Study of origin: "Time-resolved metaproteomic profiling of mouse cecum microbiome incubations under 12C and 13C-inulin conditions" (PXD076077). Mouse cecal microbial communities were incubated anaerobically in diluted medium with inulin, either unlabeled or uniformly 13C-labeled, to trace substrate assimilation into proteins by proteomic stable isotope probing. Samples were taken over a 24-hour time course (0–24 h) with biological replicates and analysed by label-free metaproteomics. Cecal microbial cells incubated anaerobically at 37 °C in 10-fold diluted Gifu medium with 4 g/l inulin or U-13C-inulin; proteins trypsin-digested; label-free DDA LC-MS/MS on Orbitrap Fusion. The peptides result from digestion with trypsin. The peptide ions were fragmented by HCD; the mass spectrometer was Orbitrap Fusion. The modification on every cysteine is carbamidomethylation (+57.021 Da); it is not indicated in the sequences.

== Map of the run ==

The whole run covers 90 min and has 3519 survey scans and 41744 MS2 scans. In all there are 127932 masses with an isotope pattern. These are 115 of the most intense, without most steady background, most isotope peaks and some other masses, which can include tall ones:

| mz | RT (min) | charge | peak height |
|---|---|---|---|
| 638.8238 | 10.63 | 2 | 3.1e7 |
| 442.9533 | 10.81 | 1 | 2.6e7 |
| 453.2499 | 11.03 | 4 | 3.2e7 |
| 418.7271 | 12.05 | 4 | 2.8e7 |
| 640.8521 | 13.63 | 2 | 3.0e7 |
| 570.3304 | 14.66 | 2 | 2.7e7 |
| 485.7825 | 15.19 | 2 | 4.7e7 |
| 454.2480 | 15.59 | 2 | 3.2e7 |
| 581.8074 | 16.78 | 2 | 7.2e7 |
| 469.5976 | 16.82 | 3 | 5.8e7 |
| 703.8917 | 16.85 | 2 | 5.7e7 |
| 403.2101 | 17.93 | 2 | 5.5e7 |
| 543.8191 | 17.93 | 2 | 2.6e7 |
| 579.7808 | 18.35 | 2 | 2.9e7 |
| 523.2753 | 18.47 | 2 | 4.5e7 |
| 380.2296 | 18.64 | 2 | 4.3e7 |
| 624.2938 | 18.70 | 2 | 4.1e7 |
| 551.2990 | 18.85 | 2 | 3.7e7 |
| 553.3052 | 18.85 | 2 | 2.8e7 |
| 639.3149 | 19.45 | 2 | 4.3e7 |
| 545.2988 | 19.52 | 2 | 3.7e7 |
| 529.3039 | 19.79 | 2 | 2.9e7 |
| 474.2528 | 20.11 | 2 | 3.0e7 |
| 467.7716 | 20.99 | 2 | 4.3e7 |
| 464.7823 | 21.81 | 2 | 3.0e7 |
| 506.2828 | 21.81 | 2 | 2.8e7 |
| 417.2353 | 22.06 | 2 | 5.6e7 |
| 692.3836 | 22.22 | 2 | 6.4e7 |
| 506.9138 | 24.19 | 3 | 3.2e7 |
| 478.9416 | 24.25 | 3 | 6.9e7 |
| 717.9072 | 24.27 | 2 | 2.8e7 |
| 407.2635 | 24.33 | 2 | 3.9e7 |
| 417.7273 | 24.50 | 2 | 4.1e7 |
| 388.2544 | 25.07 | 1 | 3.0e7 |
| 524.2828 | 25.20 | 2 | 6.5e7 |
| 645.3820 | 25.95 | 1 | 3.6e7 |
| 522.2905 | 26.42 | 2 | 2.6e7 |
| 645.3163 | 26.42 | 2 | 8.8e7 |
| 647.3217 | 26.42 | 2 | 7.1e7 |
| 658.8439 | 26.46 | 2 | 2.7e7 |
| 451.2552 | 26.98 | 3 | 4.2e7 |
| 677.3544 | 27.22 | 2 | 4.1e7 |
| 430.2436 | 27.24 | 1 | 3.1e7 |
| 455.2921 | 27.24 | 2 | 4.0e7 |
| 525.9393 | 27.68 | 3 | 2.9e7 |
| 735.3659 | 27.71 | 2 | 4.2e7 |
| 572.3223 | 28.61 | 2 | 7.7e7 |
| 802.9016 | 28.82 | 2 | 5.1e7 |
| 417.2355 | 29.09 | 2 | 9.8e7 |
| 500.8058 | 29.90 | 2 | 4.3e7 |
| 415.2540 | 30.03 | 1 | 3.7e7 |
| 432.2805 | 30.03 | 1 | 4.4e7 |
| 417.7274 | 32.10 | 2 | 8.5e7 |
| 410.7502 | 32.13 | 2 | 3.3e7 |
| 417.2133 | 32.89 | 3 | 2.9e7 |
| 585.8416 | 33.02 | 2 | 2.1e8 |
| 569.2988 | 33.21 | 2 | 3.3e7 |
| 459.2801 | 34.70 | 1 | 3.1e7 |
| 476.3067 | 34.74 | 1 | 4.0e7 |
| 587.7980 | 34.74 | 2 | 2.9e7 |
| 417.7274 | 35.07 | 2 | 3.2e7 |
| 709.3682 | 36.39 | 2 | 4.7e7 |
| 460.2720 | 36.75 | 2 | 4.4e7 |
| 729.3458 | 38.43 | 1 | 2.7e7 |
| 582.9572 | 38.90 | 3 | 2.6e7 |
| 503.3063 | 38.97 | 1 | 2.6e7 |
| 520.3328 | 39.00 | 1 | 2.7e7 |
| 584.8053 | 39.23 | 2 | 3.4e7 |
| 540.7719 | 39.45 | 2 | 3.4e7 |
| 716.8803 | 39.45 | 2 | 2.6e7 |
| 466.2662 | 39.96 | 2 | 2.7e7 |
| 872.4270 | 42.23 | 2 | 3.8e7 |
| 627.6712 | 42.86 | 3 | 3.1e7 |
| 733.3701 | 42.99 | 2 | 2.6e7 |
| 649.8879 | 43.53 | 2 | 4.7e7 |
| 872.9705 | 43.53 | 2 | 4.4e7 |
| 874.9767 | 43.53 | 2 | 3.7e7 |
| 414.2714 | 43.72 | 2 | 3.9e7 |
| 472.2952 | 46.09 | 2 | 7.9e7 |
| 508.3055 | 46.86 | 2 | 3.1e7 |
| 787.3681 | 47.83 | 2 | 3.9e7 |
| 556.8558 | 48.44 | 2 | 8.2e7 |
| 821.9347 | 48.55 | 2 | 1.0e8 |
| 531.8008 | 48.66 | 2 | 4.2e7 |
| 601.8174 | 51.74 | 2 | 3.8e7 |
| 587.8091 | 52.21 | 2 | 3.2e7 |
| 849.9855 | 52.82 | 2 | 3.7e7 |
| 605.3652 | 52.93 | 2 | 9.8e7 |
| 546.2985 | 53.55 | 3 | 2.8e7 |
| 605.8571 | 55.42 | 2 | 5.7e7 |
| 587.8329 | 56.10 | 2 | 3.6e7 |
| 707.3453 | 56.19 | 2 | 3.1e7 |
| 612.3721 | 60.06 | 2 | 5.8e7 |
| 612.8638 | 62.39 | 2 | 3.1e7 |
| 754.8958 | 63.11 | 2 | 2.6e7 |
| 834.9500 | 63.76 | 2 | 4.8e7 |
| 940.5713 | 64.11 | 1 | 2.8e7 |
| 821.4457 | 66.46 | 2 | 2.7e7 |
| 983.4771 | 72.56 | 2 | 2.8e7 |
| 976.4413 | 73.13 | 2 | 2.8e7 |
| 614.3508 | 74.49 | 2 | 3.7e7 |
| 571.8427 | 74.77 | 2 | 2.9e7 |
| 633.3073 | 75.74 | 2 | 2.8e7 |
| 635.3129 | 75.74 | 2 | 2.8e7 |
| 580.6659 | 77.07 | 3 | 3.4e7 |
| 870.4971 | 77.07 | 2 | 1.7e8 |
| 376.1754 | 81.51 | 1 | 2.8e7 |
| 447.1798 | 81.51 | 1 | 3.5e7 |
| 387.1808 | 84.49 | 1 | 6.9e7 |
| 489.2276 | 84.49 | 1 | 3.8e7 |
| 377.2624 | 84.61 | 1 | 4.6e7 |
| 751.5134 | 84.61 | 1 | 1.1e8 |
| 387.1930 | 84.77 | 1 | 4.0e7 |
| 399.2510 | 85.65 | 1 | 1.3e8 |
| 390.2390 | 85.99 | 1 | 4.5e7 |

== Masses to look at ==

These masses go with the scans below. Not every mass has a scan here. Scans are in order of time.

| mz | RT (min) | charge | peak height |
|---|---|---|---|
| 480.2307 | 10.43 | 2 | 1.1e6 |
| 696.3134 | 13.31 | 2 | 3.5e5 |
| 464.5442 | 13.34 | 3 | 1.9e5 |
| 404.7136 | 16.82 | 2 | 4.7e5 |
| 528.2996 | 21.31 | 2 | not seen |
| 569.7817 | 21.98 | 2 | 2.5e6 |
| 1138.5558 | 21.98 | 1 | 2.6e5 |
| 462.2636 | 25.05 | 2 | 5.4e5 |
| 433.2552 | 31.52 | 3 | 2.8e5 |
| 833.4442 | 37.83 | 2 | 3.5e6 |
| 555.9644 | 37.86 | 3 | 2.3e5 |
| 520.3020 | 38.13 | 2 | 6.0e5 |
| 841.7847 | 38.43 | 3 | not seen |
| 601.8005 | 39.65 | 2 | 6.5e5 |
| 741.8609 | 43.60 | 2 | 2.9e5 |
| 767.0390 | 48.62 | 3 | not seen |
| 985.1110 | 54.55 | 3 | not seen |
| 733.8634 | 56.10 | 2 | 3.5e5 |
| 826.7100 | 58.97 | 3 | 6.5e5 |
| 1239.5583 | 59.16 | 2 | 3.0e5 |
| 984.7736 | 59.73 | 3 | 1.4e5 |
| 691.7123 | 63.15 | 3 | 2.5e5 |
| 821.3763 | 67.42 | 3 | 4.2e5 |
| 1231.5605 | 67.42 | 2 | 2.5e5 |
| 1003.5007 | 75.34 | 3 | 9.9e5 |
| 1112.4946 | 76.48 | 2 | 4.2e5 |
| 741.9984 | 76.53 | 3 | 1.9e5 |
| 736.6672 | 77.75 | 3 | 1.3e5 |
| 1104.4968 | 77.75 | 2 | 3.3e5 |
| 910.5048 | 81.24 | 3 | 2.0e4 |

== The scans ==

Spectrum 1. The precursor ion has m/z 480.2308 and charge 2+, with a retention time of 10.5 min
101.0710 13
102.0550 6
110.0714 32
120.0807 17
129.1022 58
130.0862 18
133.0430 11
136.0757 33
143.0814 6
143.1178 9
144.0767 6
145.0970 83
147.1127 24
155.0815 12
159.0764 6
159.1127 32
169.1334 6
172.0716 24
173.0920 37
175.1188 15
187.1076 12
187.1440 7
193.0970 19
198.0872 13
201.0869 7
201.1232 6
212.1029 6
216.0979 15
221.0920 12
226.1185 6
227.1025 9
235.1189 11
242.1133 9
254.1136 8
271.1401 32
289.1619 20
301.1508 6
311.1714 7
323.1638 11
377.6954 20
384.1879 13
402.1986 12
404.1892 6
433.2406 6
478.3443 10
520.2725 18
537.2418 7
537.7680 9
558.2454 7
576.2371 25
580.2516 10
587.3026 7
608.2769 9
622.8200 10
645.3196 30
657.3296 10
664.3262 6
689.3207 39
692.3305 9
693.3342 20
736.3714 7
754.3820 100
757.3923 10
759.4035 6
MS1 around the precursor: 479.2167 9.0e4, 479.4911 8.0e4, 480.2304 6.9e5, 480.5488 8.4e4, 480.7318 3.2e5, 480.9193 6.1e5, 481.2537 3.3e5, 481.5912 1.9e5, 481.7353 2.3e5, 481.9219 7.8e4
Annotation:
y1: 175.1188
y2: 289.1619
y3: 404.1892
y5: 576.2371
y6: 689.3207
b2: 172.0716
b3: 271.1401
b3-NH3: 254.1136
a2: 144.0767
Peptide call: NGVIGDDNR [99%]
Looks chimeric with: TASVNTIPHSSGAAK/3 at m/z 480.92, with y1 147.1127, b2 173.0920, y5 433.2406, y6 520.2725, y7 657.3296, y8 754.3820

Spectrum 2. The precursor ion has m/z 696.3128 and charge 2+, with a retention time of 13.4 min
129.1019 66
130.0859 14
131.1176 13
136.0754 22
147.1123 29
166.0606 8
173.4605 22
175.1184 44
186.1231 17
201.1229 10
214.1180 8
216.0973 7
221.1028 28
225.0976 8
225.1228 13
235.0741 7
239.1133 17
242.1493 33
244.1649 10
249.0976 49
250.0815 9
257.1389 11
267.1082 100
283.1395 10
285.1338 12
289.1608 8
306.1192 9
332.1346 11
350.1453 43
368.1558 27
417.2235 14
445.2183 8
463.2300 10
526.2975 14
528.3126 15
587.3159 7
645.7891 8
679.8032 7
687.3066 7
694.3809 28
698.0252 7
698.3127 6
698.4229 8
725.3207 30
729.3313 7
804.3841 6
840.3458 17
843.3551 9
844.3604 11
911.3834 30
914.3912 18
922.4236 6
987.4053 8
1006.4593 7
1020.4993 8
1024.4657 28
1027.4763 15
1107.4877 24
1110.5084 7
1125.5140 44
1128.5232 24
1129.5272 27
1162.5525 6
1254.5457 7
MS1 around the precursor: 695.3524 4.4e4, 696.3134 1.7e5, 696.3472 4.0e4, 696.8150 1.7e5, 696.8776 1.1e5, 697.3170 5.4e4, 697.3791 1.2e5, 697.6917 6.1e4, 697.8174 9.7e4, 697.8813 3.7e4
Annotation:
y1: 175.1184
y6: 725.3207
y7: 840.3458
y8: 911.3834
y9: 1024.4657
y10: 1125.5140
b2: 267.1082
b3: 368.1558
y9-H2O: 1006.4593
b2-H2O: 249.0976
b3-H2O: 350.1453
b4-H2O: 463.2300
a2: 239.1133
prec-H2O²⁺: 687.3066
Y immonium: 136.0754
Peptide call: EHTLADSAYNDR [99%]

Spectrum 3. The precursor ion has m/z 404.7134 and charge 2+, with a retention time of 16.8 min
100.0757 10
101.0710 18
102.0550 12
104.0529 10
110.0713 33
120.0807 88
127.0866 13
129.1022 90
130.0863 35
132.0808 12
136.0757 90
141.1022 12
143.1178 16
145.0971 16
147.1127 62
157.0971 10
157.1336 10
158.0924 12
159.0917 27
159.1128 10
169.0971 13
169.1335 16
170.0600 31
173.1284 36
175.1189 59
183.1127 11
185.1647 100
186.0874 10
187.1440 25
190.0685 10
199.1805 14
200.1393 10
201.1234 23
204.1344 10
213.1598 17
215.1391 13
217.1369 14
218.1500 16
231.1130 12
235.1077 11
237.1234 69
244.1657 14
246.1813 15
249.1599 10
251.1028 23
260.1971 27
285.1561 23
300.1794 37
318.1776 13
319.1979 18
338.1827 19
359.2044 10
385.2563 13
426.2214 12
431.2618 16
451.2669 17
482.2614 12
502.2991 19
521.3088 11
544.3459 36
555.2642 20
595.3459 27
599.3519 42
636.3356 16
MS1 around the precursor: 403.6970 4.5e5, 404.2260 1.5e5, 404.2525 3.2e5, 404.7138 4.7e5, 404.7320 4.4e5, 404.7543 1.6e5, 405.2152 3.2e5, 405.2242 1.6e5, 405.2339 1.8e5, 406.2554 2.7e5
Annotation:
y1: 147.1127
y2: 260.1971
y4: 521.3088
y5: 636.3356
y1-H2O: 129.1022
y1-NH3: 130.0863
a2: 145.0971
F immonium: 120.0807
Peptide call: ATDFNLK [65%]; something unlisted [35%]

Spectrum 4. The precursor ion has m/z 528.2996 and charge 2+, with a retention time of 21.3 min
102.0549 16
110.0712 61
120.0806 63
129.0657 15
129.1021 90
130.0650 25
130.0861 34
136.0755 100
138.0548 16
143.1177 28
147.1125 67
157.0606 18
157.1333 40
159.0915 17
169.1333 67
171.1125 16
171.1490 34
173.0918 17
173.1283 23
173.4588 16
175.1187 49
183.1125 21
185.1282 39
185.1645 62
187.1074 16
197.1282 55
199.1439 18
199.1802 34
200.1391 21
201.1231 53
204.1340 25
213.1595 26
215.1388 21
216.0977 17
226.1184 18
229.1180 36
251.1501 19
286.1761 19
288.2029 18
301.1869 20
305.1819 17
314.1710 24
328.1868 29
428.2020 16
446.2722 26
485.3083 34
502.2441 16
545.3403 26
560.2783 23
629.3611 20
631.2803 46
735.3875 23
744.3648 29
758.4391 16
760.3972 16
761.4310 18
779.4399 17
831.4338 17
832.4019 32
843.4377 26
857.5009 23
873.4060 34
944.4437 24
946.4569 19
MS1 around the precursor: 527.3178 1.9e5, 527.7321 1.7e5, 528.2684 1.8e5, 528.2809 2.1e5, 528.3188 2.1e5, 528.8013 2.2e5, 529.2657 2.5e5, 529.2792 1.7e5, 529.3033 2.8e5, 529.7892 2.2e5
Annotation:
y1: 147.1125
y4: 502.2441
y7: 843.4377
b2: 213.1595
b3: 328.1868
y1-H2O: 129.1021
y1-NH3: 130.0861
y7-CH4SO: 779.4399
a2: 185.1645
H immonium: 110.0712
Peptide call: VLDLIAHM[Oxidation]K [98%]

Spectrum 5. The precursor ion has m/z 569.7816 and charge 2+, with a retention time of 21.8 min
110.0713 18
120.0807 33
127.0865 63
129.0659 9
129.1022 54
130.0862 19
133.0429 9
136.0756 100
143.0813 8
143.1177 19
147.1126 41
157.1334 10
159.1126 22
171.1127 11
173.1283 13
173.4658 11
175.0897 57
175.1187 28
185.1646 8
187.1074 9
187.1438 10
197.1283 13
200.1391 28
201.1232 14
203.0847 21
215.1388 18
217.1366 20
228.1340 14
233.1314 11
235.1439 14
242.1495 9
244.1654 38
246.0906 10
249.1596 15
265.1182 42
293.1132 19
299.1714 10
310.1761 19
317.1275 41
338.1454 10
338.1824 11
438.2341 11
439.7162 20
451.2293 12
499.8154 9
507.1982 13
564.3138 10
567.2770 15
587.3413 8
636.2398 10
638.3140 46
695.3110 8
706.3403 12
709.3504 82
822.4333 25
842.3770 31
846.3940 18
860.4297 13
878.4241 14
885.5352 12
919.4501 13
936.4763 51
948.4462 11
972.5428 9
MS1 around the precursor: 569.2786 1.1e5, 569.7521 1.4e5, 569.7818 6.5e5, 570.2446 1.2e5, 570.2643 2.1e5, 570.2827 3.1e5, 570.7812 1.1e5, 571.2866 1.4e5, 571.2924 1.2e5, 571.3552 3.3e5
Annotation:
y1: 147.1126
y2: 310.1761
y3: 438.2341
y4: 567.2770
y5: 638.3140
y6: 709.3504
y7: 822.4333
y8: 936.4763
b2: 203.0847
b3: 317.1275
y1-H2O: 129.1022
y1-NH3: 130.0862
y8-NH3: 919.4501
a2: 175.0897
int(NLA): 299.1714
Y immonium: 136.0756
Peptide call: AMNLAAEQYK [99%]

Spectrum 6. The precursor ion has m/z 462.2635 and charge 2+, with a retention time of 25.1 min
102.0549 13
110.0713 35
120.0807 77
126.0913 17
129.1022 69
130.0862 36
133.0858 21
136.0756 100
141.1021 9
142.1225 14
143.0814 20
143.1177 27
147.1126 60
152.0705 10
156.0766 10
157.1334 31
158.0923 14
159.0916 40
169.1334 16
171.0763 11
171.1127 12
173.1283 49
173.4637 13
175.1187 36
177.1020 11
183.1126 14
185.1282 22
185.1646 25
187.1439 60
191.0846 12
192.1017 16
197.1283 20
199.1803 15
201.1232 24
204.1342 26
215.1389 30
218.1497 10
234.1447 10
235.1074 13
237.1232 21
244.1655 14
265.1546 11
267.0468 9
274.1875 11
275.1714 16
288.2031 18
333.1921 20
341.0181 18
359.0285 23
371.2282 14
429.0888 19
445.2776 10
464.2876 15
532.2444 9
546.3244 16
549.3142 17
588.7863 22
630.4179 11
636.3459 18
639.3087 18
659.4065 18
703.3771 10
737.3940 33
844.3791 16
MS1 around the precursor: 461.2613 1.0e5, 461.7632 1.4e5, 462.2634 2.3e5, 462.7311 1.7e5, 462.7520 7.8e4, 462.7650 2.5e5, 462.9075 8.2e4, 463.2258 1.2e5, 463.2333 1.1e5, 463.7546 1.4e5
Annotation:
y1: 147.1126
y2: 204.1342
y3: 275.1714
y5: 445.2776
y6: 546.3244
y7: 659.4065
y1-H2O: 129.1022
y1-NH3: 130.0862
y4-NH3: 371.2282
y6-NH3²⁺: 265.1546
a2: 237.1232
Y immonium: 136.0756
Peptide call: YTITGIAGK [98%]

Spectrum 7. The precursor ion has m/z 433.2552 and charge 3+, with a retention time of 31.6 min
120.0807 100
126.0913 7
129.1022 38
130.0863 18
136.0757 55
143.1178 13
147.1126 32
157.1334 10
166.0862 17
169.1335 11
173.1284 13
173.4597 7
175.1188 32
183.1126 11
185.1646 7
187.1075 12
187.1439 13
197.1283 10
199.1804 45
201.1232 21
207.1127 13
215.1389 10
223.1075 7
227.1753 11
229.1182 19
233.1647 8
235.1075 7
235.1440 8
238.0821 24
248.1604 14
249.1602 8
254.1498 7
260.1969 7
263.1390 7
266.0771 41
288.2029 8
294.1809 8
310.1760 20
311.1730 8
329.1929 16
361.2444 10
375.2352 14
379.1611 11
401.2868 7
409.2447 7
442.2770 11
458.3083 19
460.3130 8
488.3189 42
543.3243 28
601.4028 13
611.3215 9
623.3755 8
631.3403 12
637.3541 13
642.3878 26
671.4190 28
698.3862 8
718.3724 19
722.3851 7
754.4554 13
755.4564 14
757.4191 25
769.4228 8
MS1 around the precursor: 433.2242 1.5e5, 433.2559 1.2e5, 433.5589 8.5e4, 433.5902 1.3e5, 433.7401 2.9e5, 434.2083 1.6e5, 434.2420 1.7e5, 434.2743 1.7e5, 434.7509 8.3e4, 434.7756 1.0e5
Annotation:
y1: 147.1126
y2: 248.1604
y3: 361.2444
y4: 460.3130
y5: 623.3755
y1-H2O: 129.1022
y1-NH3: 130.0863
b6-H2O²⁺: 329.1929
F immonium: 120.0807
Y immonium: 136.0757
Peptide call: KFTAQVYVLTK [75%]; something unlisted [25%]

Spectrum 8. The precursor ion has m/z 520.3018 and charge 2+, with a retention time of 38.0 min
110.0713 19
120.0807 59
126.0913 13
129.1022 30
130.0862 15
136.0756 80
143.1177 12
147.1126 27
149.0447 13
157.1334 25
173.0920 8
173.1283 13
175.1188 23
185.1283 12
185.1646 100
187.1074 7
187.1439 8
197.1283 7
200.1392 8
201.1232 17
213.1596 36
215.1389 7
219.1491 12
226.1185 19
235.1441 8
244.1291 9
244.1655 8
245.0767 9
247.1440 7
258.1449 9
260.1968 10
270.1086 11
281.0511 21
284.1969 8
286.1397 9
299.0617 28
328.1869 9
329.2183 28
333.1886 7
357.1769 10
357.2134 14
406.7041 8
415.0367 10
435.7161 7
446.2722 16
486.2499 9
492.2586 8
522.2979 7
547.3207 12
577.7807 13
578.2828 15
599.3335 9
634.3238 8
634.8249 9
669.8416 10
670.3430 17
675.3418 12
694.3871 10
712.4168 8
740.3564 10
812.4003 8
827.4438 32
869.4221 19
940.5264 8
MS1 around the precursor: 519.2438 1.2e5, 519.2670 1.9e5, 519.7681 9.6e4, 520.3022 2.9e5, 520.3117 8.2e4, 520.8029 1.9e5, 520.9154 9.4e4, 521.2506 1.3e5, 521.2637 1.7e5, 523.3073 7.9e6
Relative to scan 4, this peptide measures about 16.00 Da lighter. Recurring here: that scan's b2, b3 and y1. Moved by the same mass: scan 4's y4 to 486.2499, y7 to 827.4438.
Annotation:
y1: 147.1126
y4: 486.2499
y5: 599.3335
y6: 712.4168
y7: 827.4438
y8: 940.5264
b2: 213.1596
b3: 328.1869
y1-H2O: 129.1022
y1-NH3: 130.0862
a2: 185.1646
H immonium: 110.0713
Peptide call: VLDLIAHMK [99%]

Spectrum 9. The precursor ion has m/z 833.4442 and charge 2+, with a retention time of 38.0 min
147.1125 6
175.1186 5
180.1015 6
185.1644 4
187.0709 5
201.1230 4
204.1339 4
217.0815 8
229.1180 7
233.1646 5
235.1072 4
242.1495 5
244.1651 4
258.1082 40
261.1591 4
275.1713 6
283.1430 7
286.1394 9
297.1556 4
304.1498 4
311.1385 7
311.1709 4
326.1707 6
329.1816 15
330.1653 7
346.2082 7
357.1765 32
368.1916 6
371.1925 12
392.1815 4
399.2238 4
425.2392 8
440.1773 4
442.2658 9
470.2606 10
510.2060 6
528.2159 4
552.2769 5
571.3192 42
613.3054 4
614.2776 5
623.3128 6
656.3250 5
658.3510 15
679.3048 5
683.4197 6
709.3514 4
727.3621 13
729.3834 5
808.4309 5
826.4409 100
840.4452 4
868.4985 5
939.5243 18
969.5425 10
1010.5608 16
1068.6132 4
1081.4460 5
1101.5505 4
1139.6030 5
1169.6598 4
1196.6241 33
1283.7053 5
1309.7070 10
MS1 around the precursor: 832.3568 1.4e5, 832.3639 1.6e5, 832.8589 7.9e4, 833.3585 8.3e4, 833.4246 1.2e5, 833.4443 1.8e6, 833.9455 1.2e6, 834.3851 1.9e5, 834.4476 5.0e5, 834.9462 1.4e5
Annotation:
y1: 147.1125
y2: 204.1339
y3: 275.1713
y4: 346.2082
y7: 571.3192
y8: 658.3510
y9: 729.3834
y10: 826.4409
y11: 939.5243
y12: 1010.5608
y13: 1139.6030
y14: 1196.6241
y15: 1309.7070
b3: 258.1082
b4: 357.1765
b5: 470.2606
b7: 656.3250
b8: 727.3621
b9: 840.4452
y4-NH3: 329.1816
y10-H2O: 808.4309
b8-H2O: 709.3514
a5: 442.2658
int(GE): 187.0709
int(EV-CO): 201.1230
int(EV): 229.1180
int(GEV): 286.1394
int(PGAA): 297.1556
int(PGAAA): 368.1916
int(IGQ[Deamidated]A): 371.1925
int(GEVI): 399.2238
Peptide call: AGEVIGQ[Deamidated]ALPASPGAAAGK [99%]

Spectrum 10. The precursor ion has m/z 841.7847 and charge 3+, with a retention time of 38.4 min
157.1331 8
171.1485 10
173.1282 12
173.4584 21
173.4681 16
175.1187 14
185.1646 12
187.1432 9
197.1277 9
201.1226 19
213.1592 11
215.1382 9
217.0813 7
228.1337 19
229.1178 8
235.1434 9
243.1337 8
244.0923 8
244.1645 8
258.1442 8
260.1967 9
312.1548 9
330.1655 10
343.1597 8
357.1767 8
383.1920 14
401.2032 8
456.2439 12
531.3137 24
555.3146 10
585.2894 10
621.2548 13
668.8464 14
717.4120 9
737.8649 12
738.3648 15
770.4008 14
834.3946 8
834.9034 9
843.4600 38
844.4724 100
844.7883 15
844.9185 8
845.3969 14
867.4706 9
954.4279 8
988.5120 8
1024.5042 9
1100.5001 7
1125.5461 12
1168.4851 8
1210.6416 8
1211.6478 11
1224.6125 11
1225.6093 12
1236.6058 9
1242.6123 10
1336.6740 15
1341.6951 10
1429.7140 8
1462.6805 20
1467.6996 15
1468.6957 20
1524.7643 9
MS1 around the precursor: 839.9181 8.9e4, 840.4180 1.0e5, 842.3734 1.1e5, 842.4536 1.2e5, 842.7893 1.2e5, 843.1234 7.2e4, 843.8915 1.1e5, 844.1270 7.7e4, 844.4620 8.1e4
Annotation:
y2: 260.1967
y5: 531.3137
y7: 717.4120
y12: 1336.6740
y12²⁺: 668.8464
y14: 1524.7643
b8: 770.4008
Peptide call: KVADADAVLISTPEQQHSVPSSLK selected as M+3 [85%]; something unlisted [15%]

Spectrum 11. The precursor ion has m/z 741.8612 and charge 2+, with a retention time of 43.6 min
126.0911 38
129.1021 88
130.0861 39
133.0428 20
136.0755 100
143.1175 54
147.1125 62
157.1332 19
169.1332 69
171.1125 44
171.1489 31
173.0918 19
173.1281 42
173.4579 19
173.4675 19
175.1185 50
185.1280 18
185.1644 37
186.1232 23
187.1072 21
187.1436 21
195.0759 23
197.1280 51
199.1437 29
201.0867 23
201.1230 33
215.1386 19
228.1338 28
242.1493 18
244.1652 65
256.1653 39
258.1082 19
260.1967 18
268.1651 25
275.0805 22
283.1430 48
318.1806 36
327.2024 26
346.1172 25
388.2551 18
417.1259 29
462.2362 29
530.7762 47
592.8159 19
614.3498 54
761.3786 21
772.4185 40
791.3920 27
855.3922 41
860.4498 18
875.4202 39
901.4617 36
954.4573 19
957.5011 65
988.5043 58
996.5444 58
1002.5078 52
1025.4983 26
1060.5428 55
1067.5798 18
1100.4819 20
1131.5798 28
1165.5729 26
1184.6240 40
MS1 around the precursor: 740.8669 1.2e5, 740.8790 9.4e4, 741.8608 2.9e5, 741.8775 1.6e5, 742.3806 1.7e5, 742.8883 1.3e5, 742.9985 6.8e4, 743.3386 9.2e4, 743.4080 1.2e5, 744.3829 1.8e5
Annotation:
y1: 147.1125
y7: 855.3922
y8: 954.4573
y9: 1025.4983
b2: 171.1125
y1-H2O: 129.1021
y1-NH3: 130.0861
y7-CH4SO: 791.3920
a2: 143.1175
a3: 244.1652
Peptide call: LGTGEAVAFDM[Oxidation]IDK [90%]

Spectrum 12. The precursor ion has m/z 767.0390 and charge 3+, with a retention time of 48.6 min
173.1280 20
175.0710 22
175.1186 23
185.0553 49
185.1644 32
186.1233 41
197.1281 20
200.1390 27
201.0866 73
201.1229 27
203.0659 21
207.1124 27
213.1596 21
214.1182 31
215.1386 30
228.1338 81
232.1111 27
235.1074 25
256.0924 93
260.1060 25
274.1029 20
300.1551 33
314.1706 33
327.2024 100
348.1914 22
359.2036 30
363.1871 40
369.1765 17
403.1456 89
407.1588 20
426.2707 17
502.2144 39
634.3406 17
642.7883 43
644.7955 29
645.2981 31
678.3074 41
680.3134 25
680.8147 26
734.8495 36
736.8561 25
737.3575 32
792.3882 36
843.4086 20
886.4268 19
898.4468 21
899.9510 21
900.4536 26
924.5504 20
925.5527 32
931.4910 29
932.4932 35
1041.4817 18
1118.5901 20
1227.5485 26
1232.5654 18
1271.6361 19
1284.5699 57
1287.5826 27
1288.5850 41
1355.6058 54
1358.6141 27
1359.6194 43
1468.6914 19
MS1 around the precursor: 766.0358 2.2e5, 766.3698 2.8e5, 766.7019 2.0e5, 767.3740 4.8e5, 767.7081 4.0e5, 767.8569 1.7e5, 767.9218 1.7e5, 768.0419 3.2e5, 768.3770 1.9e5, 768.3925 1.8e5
Annotation:
y3: 363.1871
y6: 634.3406
y8: 886.4268
y11: 1227.5485
y12: 1284.5699
y12²⁺: 642.7883
y13: 1355.6058
y13²⁺: 678.3074
y14: 1468.6914
y14²⁺: 734.8495
b2: 203.0659
b3: 274.1029
b4: 403.1456
b5: 502.2144
b2-H2O: 185.0553
b3-H2O: 256.0924
a2: 175.0710
int(AEV): 300.1551
int(VLN): 327.2024
int(VLNV): 426.2707
Peptide call: DSAEVLNVIAGPDEHDATVSEK selected as M+3 [99%]

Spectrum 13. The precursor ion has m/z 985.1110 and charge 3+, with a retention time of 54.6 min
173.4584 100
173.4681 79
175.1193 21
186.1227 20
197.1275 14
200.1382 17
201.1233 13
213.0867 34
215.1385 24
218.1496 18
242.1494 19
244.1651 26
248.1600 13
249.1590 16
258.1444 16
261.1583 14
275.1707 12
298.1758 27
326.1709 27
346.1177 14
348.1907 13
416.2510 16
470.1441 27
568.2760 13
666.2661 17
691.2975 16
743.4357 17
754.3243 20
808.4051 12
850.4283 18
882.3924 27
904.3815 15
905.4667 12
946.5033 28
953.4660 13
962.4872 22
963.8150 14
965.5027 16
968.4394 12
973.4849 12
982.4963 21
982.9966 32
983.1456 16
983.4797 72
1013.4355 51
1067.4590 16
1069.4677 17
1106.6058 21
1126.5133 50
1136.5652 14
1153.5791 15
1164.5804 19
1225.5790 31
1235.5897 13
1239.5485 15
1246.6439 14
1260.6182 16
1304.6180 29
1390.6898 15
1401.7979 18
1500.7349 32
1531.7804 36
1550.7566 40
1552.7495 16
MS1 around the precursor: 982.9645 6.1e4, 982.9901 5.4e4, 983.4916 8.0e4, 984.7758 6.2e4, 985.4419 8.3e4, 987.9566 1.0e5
Annotation:
y2: 275.1707
y6: 754.3243
y7: 882.3924
y8: 1013.4355
y9: 1126.5133
y10: 1225.5790
y13: 1550.7566
b2: 215.1385
b9: 904.3815
b10: 1067.4590
y2-NH3: 258.1444
b2-H2O: 197.1275
b3-H2O: 298.1758
int(PDI): 326.1709
int(CAN): 346.1177
Peptide call: LTTCANAGDYSTM[Oxidation]PDIVLMQDNSYQK selected as M+1 [90%]

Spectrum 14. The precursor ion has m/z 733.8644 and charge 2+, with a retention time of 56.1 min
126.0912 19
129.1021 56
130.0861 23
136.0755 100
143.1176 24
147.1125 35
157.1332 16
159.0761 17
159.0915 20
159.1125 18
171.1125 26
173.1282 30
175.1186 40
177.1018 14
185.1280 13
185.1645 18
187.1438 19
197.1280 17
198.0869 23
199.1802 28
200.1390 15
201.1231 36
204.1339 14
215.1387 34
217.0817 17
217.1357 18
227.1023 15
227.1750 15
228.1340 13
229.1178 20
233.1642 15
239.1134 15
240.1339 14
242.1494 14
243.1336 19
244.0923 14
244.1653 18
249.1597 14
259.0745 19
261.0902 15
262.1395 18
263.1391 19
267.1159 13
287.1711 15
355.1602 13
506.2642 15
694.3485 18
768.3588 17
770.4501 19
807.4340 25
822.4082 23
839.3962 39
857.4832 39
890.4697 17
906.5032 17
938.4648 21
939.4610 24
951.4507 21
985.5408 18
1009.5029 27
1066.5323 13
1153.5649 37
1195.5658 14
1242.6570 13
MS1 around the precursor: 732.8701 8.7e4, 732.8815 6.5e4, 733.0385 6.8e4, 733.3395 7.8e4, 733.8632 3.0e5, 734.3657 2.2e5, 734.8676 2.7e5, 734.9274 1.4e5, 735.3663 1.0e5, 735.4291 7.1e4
Against scan 11, the neutral mass is about 15.99 Da lighter. Shared peaks include that scan's b2 and y1. Moved by the same mass: that scan's y7 to 839.3962, y8 to 938.4648, y9 to 1009.5029.
Annotation:
y1: 147.1125
y2: 262.1395
y4: 506.2642
y6: 768.3588
y7: 839.3962
y8: 938.4648
y9: 1009.5029
y11: 1195.5658
b2: 171.1125
y1-H2O: 129.1021
y1-NH3: 130.0861
a2: 143.1176
a3: 244.1653
y8 M+1: 939.4610
Peptide call: LGTGEAVAFDMIDK [99%]
Looks chimeric with: ASGVSCVIAETFAR/2 at m/z 734.37, with b2 159.0761, y1 175.1186, y6 694.3485, y7 807.4340, y8 906.5032, y9 1066.5323, y10 1153.5649

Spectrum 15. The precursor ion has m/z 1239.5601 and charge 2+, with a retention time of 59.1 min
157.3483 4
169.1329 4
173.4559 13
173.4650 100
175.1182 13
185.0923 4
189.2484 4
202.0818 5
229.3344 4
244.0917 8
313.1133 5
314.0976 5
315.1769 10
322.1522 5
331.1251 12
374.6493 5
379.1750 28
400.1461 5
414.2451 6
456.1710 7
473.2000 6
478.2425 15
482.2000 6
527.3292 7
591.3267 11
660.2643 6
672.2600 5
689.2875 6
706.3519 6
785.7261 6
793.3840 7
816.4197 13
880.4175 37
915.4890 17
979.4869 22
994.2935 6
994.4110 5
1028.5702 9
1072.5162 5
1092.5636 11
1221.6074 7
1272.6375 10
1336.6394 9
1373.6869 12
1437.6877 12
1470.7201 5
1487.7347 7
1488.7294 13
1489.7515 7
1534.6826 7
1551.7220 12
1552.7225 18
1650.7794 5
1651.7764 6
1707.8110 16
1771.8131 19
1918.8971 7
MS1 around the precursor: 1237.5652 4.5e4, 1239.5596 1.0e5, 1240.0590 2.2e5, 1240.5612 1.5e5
Annotation:
y1: 175.1182
y2: 322.1522
y3: 379.1750
y4: 478.2425
y5: 591.3267
y6: 706.3519
y7: 793.3840
y8: 880.4175
y9: 979.4869
y10: 1092.5636
y11: 1221.6074
y12: 1336.6394
y13: 1437.6877
y14: 1551.7220
y16: 1771.8131
y17: 1918.8971
b5: 473.2000
y3-CH4SO: 315.1769
y4-CH4SO: 414.2451
y5-CH4SO: 527.3292
y8-CH4SO: 816.4197
y9-CH4SO: 915.4890
y10-CH4SO: 1028.5702
y12-CH4SO: 1272.6375
y13-CH4SO: 1373.6869
y14-CH4SO: 1487.7347
y14-NH3: 1534.6826
y16-CH4SO: 1707.8110
b5-NH3: 456.1710
b7-H2O: 689.2875
int(SNE-H2O): 313.1133
int(SNE): 331.1251
int(FGYN): 482.2000
y14 M+1: 1552.7225
Peptide call: AASNESFGYNTDEIVSSDIVGM[Oxidation]R [99%]

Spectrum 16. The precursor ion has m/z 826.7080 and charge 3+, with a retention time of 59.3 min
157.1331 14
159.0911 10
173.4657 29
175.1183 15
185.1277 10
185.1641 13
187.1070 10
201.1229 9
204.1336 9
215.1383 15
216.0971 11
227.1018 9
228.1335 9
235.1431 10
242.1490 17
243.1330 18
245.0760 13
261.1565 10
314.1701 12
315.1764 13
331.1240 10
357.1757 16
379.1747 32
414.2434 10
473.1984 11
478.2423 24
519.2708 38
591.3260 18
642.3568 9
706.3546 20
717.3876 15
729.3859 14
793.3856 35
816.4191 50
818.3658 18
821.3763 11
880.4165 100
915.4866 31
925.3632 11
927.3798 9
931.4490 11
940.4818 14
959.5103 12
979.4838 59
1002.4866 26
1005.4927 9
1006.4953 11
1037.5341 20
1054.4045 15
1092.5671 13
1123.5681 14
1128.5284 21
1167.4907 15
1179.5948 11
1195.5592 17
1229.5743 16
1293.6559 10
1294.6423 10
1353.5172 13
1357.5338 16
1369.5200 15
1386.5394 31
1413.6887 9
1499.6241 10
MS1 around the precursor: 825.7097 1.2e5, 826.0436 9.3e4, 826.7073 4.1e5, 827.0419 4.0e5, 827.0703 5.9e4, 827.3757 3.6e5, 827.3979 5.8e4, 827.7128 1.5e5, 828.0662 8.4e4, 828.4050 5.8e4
Same neutral mass as scan 15, in a different charge state and at about the same time. The peaks in common include that scan's y3, y4, y5, y6, y7, y8, y9 and y10.
Annotation:
y1: 175.1183
y3: 379.1747
y4: 478.2423
y5: 591.3260
y6: 706.3546
y7: 793.3856
y8: 880.4165
y9: 979.4838
y10: 1092.5671
b5: 473.1984
b9: 927.3798
b13: 1386.5394
b14: 1499.6241
y3-CH4SO: 315.1764
y4-CH4SO: 414.2434
y6-CH4SO: 642.3568
y7-CH4SO: 729.3859
y8-CH4SO: 816.4191
y9-CH4SO: 915.4866
b13-NH3: 1369.5200
int(SNE): 331.1240
Peptide call: AASNESFGYNTDEIVSSDIVGM[Oxidation]R [99%]

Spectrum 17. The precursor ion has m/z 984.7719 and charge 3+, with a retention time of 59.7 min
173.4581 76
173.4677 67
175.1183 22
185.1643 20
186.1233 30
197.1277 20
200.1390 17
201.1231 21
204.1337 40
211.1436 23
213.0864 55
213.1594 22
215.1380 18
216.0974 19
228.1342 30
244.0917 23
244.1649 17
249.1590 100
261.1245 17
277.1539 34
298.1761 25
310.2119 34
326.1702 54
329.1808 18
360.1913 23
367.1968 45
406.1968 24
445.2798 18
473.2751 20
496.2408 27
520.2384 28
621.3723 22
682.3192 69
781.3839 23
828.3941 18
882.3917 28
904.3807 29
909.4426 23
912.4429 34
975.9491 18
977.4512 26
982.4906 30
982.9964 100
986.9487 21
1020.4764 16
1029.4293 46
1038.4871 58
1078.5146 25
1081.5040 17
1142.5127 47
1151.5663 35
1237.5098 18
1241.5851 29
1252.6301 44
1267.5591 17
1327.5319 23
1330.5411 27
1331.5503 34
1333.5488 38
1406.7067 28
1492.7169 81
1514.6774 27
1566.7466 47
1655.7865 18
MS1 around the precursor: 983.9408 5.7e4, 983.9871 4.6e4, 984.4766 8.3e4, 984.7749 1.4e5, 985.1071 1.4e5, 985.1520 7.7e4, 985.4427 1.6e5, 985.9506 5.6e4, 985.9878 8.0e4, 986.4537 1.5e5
Annotation:
y7: 882.3917
y8: 1029.4293
y9: 1142.5127
y10: 1241.5851
y13: 1566.7466
b2: 215.1380
b9: 904.3807
y9-CH4SO: 1078.5146
b2-H2O: 197.1277
b3-H2O: 298.1761
b12-H2O: 1237.5098
Peptide call: LTTCANAGDYSTMPDIVLM[Oxidation]QDNSYQK [90%]

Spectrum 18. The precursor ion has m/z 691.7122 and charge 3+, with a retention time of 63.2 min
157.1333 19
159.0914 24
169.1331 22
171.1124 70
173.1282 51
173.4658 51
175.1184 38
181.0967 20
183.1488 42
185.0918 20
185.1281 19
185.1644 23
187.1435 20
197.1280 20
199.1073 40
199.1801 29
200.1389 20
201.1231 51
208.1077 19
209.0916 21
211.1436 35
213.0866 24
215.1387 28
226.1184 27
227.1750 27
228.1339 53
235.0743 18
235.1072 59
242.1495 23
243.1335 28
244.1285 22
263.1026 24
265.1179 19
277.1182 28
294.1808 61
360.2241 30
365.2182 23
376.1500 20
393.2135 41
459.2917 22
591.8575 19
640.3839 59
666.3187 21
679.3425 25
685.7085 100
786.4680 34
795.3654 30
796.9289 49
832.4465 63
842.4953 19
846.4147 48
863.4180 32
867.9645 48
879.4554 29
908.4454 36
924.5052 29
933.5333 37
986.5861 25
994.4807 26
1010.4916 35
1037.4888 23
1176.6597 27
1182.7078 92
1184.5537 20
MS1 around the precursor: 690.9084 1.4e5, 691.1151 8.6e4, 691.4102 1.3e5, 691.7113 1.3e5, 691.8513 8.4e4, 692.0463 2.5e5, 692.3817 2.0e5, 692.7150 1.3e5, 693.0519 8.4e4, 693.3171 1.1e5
Annotation:
y3: 360.2241
y4: 459.2917
y7: 786.4680
y8: 933.5333
y16²⁺: 867.9645
y17²⁺: 924.5052
b2: 226.1184
b2-H2O: 208.1077
b2-NH3: 209.0916
b10-H2O: 994.4807
prec-H2O³⁺: 685.7085
Peptide call: QPLVATETDGKFDVLVNVK [85%]; something unlisted [15%]

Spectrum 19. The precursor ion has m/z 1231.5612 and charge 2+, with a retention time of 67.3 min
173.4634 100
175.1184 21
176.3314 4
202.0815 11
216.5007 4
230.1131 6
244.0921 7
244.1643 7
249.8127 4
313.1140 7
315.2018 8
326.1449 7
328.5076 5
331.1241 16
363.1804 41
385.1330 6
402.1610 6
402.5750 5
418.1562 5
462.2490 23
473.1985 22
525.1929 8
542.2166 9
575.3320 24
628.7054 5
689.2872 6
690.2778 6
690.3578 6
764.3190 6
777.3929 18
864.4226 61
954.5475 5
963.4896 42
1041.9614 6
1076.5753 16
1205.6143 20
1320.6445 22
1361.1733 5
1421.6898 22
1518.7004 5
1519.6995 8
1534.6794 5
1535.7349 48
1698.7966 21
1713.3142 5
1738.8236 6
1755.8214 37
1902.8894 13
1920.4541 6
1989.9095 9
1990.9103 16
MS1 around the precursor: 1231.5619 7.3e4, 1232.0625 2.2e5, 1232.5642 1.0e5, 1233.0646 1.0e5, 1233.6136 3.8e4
Compared with scan 16, the neutral mass is about 15.99 Da lighter. Shared peaks include scan 16's b5 and y1. Moved by the same mass: that scan's y3 to 363.1804, y4 to 462.2490, y5 to 575.3320, y6 to 690.3578, y7 to 777.3929.
Annotation:
y1: 175.1184
y3: 363.1804
y4: 462.2490
y5: 575.3320
y6: 690.3578
y7: 777.3929
y8: 864.4226
y9: 963.4896
y10: 1076.5753
y11: 1205.6143
y12: 1320.6445
y13: 1421.6898
y14: 1535.7349
y15: 1698.7966
y16: 1755.8214
y17: 1902.8894
y18: 1989.9095
b3: 230.1131
b5: 473.1985
b8: 764.3190
y14-NH3: 1518.7004
b4-H2O: 326.1449
b6-H2O: 542.2166
b7-H2O: 689.2872
b7-NH3: 690.2778
int(SN): 202.0815
int(NE): 244.0921
int(SNE-H2O): 313.1140
int(SNE): 331.1241
int(ASNE): 402.1610
int(SNES): 418.1562
y14-NH3 M+1: 1519.6995
y18 M+1: 1990.9103
Peptide call: AASNESFGYNTDEIVSSDIVGMR [99%]

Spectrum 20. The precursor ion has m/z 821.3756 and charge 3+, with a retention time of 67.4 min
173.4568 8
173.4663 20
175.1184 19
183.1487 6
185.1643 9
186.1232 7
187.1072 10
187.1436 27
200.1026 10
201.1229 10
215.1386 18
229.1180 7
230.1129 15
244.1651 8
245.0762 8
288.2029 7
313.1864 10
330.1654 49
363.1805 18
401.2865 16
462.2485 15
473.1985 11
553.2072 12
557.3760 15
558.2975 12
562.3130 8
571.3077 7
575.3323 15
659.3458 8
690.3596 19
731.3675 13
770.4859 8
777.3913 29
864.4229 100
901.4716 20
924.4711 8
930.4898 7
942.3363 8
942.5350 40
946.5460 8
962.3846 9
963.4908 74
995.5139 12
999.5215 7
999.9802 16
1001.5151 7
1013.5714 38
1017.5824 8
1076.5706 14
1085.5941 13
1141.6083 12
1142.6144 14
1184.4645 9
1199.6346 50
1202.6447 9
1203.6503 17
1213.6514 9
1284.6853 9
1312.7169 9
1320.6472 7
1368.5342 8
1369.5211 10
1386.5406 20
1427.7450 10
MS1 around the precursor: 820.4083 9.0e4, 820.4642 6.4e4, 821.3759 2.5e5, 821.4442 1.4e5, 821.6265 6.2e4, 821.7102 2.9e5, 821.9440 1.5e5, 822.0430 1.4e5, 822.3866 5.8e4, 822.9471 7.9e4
The same neutral mass as scan 19, in a different charge state and at about the same time. The peaks in common include scan 19's y4, y5, y6, y7, y8, y9, y10 and y12.
Annotation:
y1: 175.1184
y3: 363.1805
y4: 462.2485
y5: 575.3323
y6: 690.3596
y7: 777.3913
y8: 864.4229
y9: 963.4908
y10: 1076.5706
y12: 1320.6472
b3: 230.1129
b5: 473.1985
b13: 1386.5406
b13-H2O: 1368.5342
b13-NH3: 1369.5211
Peptide call: AASNESFGYNTDEIVSSDIVGMR [99%]
Looks chimeric with: TLDLGEAGDNVGVLLR/2 at m/z 821.44, with b2 215.1386, y2 288.2029, b3 330.1654, y3 401.2865, y5 557.3760, y7 770.4859, y9 942.5350, y10 1013.5714, y11 1142.6144, y12 1199.6346, y13 1312.7169, y14 1427.7450

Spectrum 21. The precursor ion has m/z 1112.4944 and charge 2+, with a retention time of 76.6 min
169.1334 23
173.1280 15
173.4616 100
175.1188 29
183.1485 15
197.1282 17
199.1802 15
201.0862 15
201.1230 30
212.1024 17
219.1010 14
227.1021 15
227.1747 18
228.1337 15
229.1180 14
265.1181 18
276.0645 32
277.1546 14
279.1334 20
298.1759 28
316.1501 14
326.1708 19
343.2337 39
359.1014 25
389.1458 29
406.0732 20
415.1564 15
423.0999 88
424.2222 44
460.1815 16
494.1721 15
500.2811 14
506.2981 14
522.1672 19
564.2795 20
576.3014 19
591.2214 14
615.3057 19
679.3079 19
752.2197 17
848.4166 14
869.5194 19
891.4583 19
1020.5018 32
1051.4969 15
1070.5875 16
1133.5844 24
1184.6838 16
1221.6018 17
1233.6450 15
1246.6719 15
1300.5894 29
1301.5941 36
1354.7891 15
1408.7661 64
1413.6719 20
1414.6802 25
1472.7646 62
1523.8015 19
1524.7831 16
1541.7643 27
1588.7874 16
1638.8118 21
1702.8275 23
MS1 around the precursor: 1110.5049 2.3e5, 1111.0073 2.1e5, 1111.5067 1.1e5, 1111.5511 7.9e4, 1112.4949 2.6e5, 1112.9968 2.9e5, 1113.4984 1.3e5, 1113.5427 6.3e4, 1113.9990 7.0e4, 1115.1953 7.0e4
Annotation:
y1: 175.1188
y4: 564.2795
y5: 679.3079
y7: 891.4583
y8: 1020.5018
y9: 1133.5844
y10: 1246.6719
y12: 1472.7646
y14: 1702.8275
b2: 276.0645
b3: 423.0999
b4: 522.1672
b6: 752.2197
y4-CH4SO: 500.2811
y5-CH4SO: 615.3057
y12-CH4SO: 1408.7661
y13-CH4SO: 1523.8015
y14-CH4SO: 1638.8118
b3-CH4SO: 359.1014
a4: 494.1721
Peptide call: CDM[Oxidation]VDDPELLELVDM[Oxidation]EIR [99%]

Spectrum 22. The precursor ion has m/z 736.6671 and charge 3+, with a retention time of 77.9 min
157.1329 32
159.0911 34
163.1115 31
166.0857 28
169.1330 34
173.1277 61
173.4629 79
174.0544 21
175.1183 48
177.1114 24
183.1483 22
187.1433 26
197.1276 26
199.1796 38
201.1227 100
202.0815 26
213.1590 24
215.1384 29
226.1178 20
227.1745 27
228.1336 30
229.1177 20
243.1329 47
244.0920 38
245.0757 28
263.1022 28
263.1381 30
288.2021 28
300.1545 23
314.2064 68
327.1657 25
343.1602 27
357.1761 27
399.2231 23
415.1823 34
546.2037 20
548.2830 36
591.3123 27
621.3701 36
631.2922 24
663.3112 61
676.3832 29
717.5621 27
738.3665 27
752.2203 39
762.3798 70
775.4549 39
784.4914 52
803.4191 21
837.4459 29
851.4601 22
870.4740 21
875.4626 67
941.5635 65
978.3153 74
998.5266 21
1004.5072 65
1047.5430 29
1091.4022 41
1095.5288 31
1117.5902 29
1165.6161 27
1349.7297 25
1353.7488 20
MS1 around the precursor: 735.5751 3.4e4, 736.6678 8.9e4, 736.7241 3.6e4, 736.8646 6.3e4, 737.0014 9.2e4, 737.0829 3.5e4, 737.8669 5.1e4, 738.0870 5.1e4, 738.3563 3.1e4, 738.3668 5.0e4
Compared with scan 21, the neutral mass is about 15.99 Da lighter. Recurring here: that scan's b6 and y1. Shifted by that mass: scan 21's y4 to 548.2830, y5 to 663.3112, y7 to 875.4626, y8 to 1004.5072, y9 to 1117.5902.
Annotation:
y1: 175.1183
y2: 288.2021
y4: 548.2830
y5: 663.3112
y6: 762.3798
y7: 875.4626
y8: 1004.5072
y9: 1117.5902
b6: 752.2203
b8: 978.3153
b9: 1091.4022
Peptide call: CDM[Oxidation]VDDPELLELVDMEIR [99%]

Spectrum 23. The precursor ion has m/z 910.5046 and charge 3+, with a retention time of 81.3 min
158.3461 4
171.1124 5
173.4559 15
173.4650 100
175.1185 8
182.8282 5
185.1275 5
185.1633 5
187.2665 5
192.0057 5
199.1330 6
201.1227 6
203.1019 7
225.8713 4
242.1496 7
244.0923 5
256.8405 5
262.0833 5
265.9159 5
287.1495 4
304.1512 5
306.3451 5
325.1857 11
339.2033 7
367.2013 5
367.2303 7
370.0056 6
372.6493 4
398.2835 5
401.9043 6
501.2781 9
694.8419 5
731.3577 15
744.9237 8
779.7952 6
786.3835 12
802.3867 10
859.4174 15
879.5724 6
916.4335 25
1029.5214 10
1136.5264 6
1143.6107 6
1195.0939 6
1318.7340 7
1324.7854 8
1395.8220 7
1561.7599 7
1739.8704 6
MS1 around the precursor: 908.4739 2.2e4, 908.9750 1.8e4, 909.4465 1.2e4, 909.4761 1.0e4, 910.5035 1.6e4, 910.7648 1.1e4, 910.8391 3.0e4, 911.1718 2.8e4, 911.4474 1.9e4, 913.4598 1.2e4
Annotation: none made
Peptide call: no reliable match

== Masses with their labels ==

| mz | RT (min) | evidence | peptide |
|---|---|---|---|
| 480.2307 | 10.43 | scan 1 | NGVIGDDNR |
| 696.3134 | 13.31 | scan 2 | EHTLADSAYNDR |
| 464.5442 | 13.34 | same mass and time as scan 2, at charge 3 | EHTLADSAYNDR |
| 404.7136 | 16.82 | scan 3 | ATDFNLK (uncertain) |
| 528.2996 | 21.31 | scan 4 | VLDLIAHM[Oxidation]K |
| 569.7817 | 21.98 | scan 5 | AMNLAAEQYK |
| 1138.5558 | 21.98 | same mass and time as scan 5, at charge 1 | AMNLAAEQYK |
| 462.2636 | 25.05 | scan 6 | YTITGIAGK |
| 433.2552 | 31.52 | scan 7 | KFTAQVYVLTK (uncertain) |
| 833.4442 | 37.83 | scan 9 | AGEVIGQ[Deamidated]ALPASPGAAAGK |
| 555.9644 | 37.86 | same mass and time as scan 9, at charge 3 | AGEVIGQ[Deamidated]ALPASPGAAAGK |
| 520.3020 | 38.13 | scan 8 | VLDLIAHMK |
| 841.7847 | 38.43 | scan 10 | KVADADAVLISTPEQQHSVPSSLK selected as M+3 |
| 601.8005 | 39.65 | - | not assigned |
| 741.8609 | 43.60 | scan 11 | LGTGEAVAFDM[Oxidation]IDK |
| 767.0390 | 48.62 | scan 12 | DSAEVLNVIAGPDEHDATVSEK selected as M+3 |
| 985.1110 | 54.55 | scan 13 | LTTCANAGDYSTM[Oxidation]PDIVLMQDNSYQK selected as M+1 |
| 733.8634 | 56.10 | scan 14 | LGTGEAVAFDMIDK |
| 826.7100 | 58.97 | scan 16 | AASNESFGYNTDEIVSSDIVGM[Oxidation]R |
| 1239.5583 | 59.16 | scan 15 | AASNESFGYNTDEIVSSDIVGM[Oxidation]R |
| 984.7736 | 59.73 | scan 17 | LTTCANAGDYSTMPDIVLM[Oxidation]QDNSYQK |
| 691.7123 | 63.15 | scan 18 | QPLVATETDGKFDVLVNVK |
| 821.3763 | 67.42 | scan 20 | AASNESFGYNTDEIVSSDIVGMR |
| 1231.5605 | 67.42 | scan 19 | AASNESFGYNTDEIVSSDIVGMR |
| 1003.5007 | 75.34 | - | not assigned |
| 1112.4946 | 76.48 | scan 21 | CDM[Oxidation]VDDPELLELVDM[Oxidation]EIR |
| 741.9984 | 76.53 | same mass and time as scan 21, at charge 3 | CDM[Oxidation]VDDPELLELVDM[Oxidation]EIR |
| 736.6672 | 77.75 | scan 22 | CDM[Oxidation]VDDPELLELVDMEIR |
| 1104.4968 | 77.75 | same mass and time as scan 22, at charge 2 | CDM[Oxidation]VDDPELLELVDMEIR |
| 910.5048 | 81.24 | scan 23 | not assigned |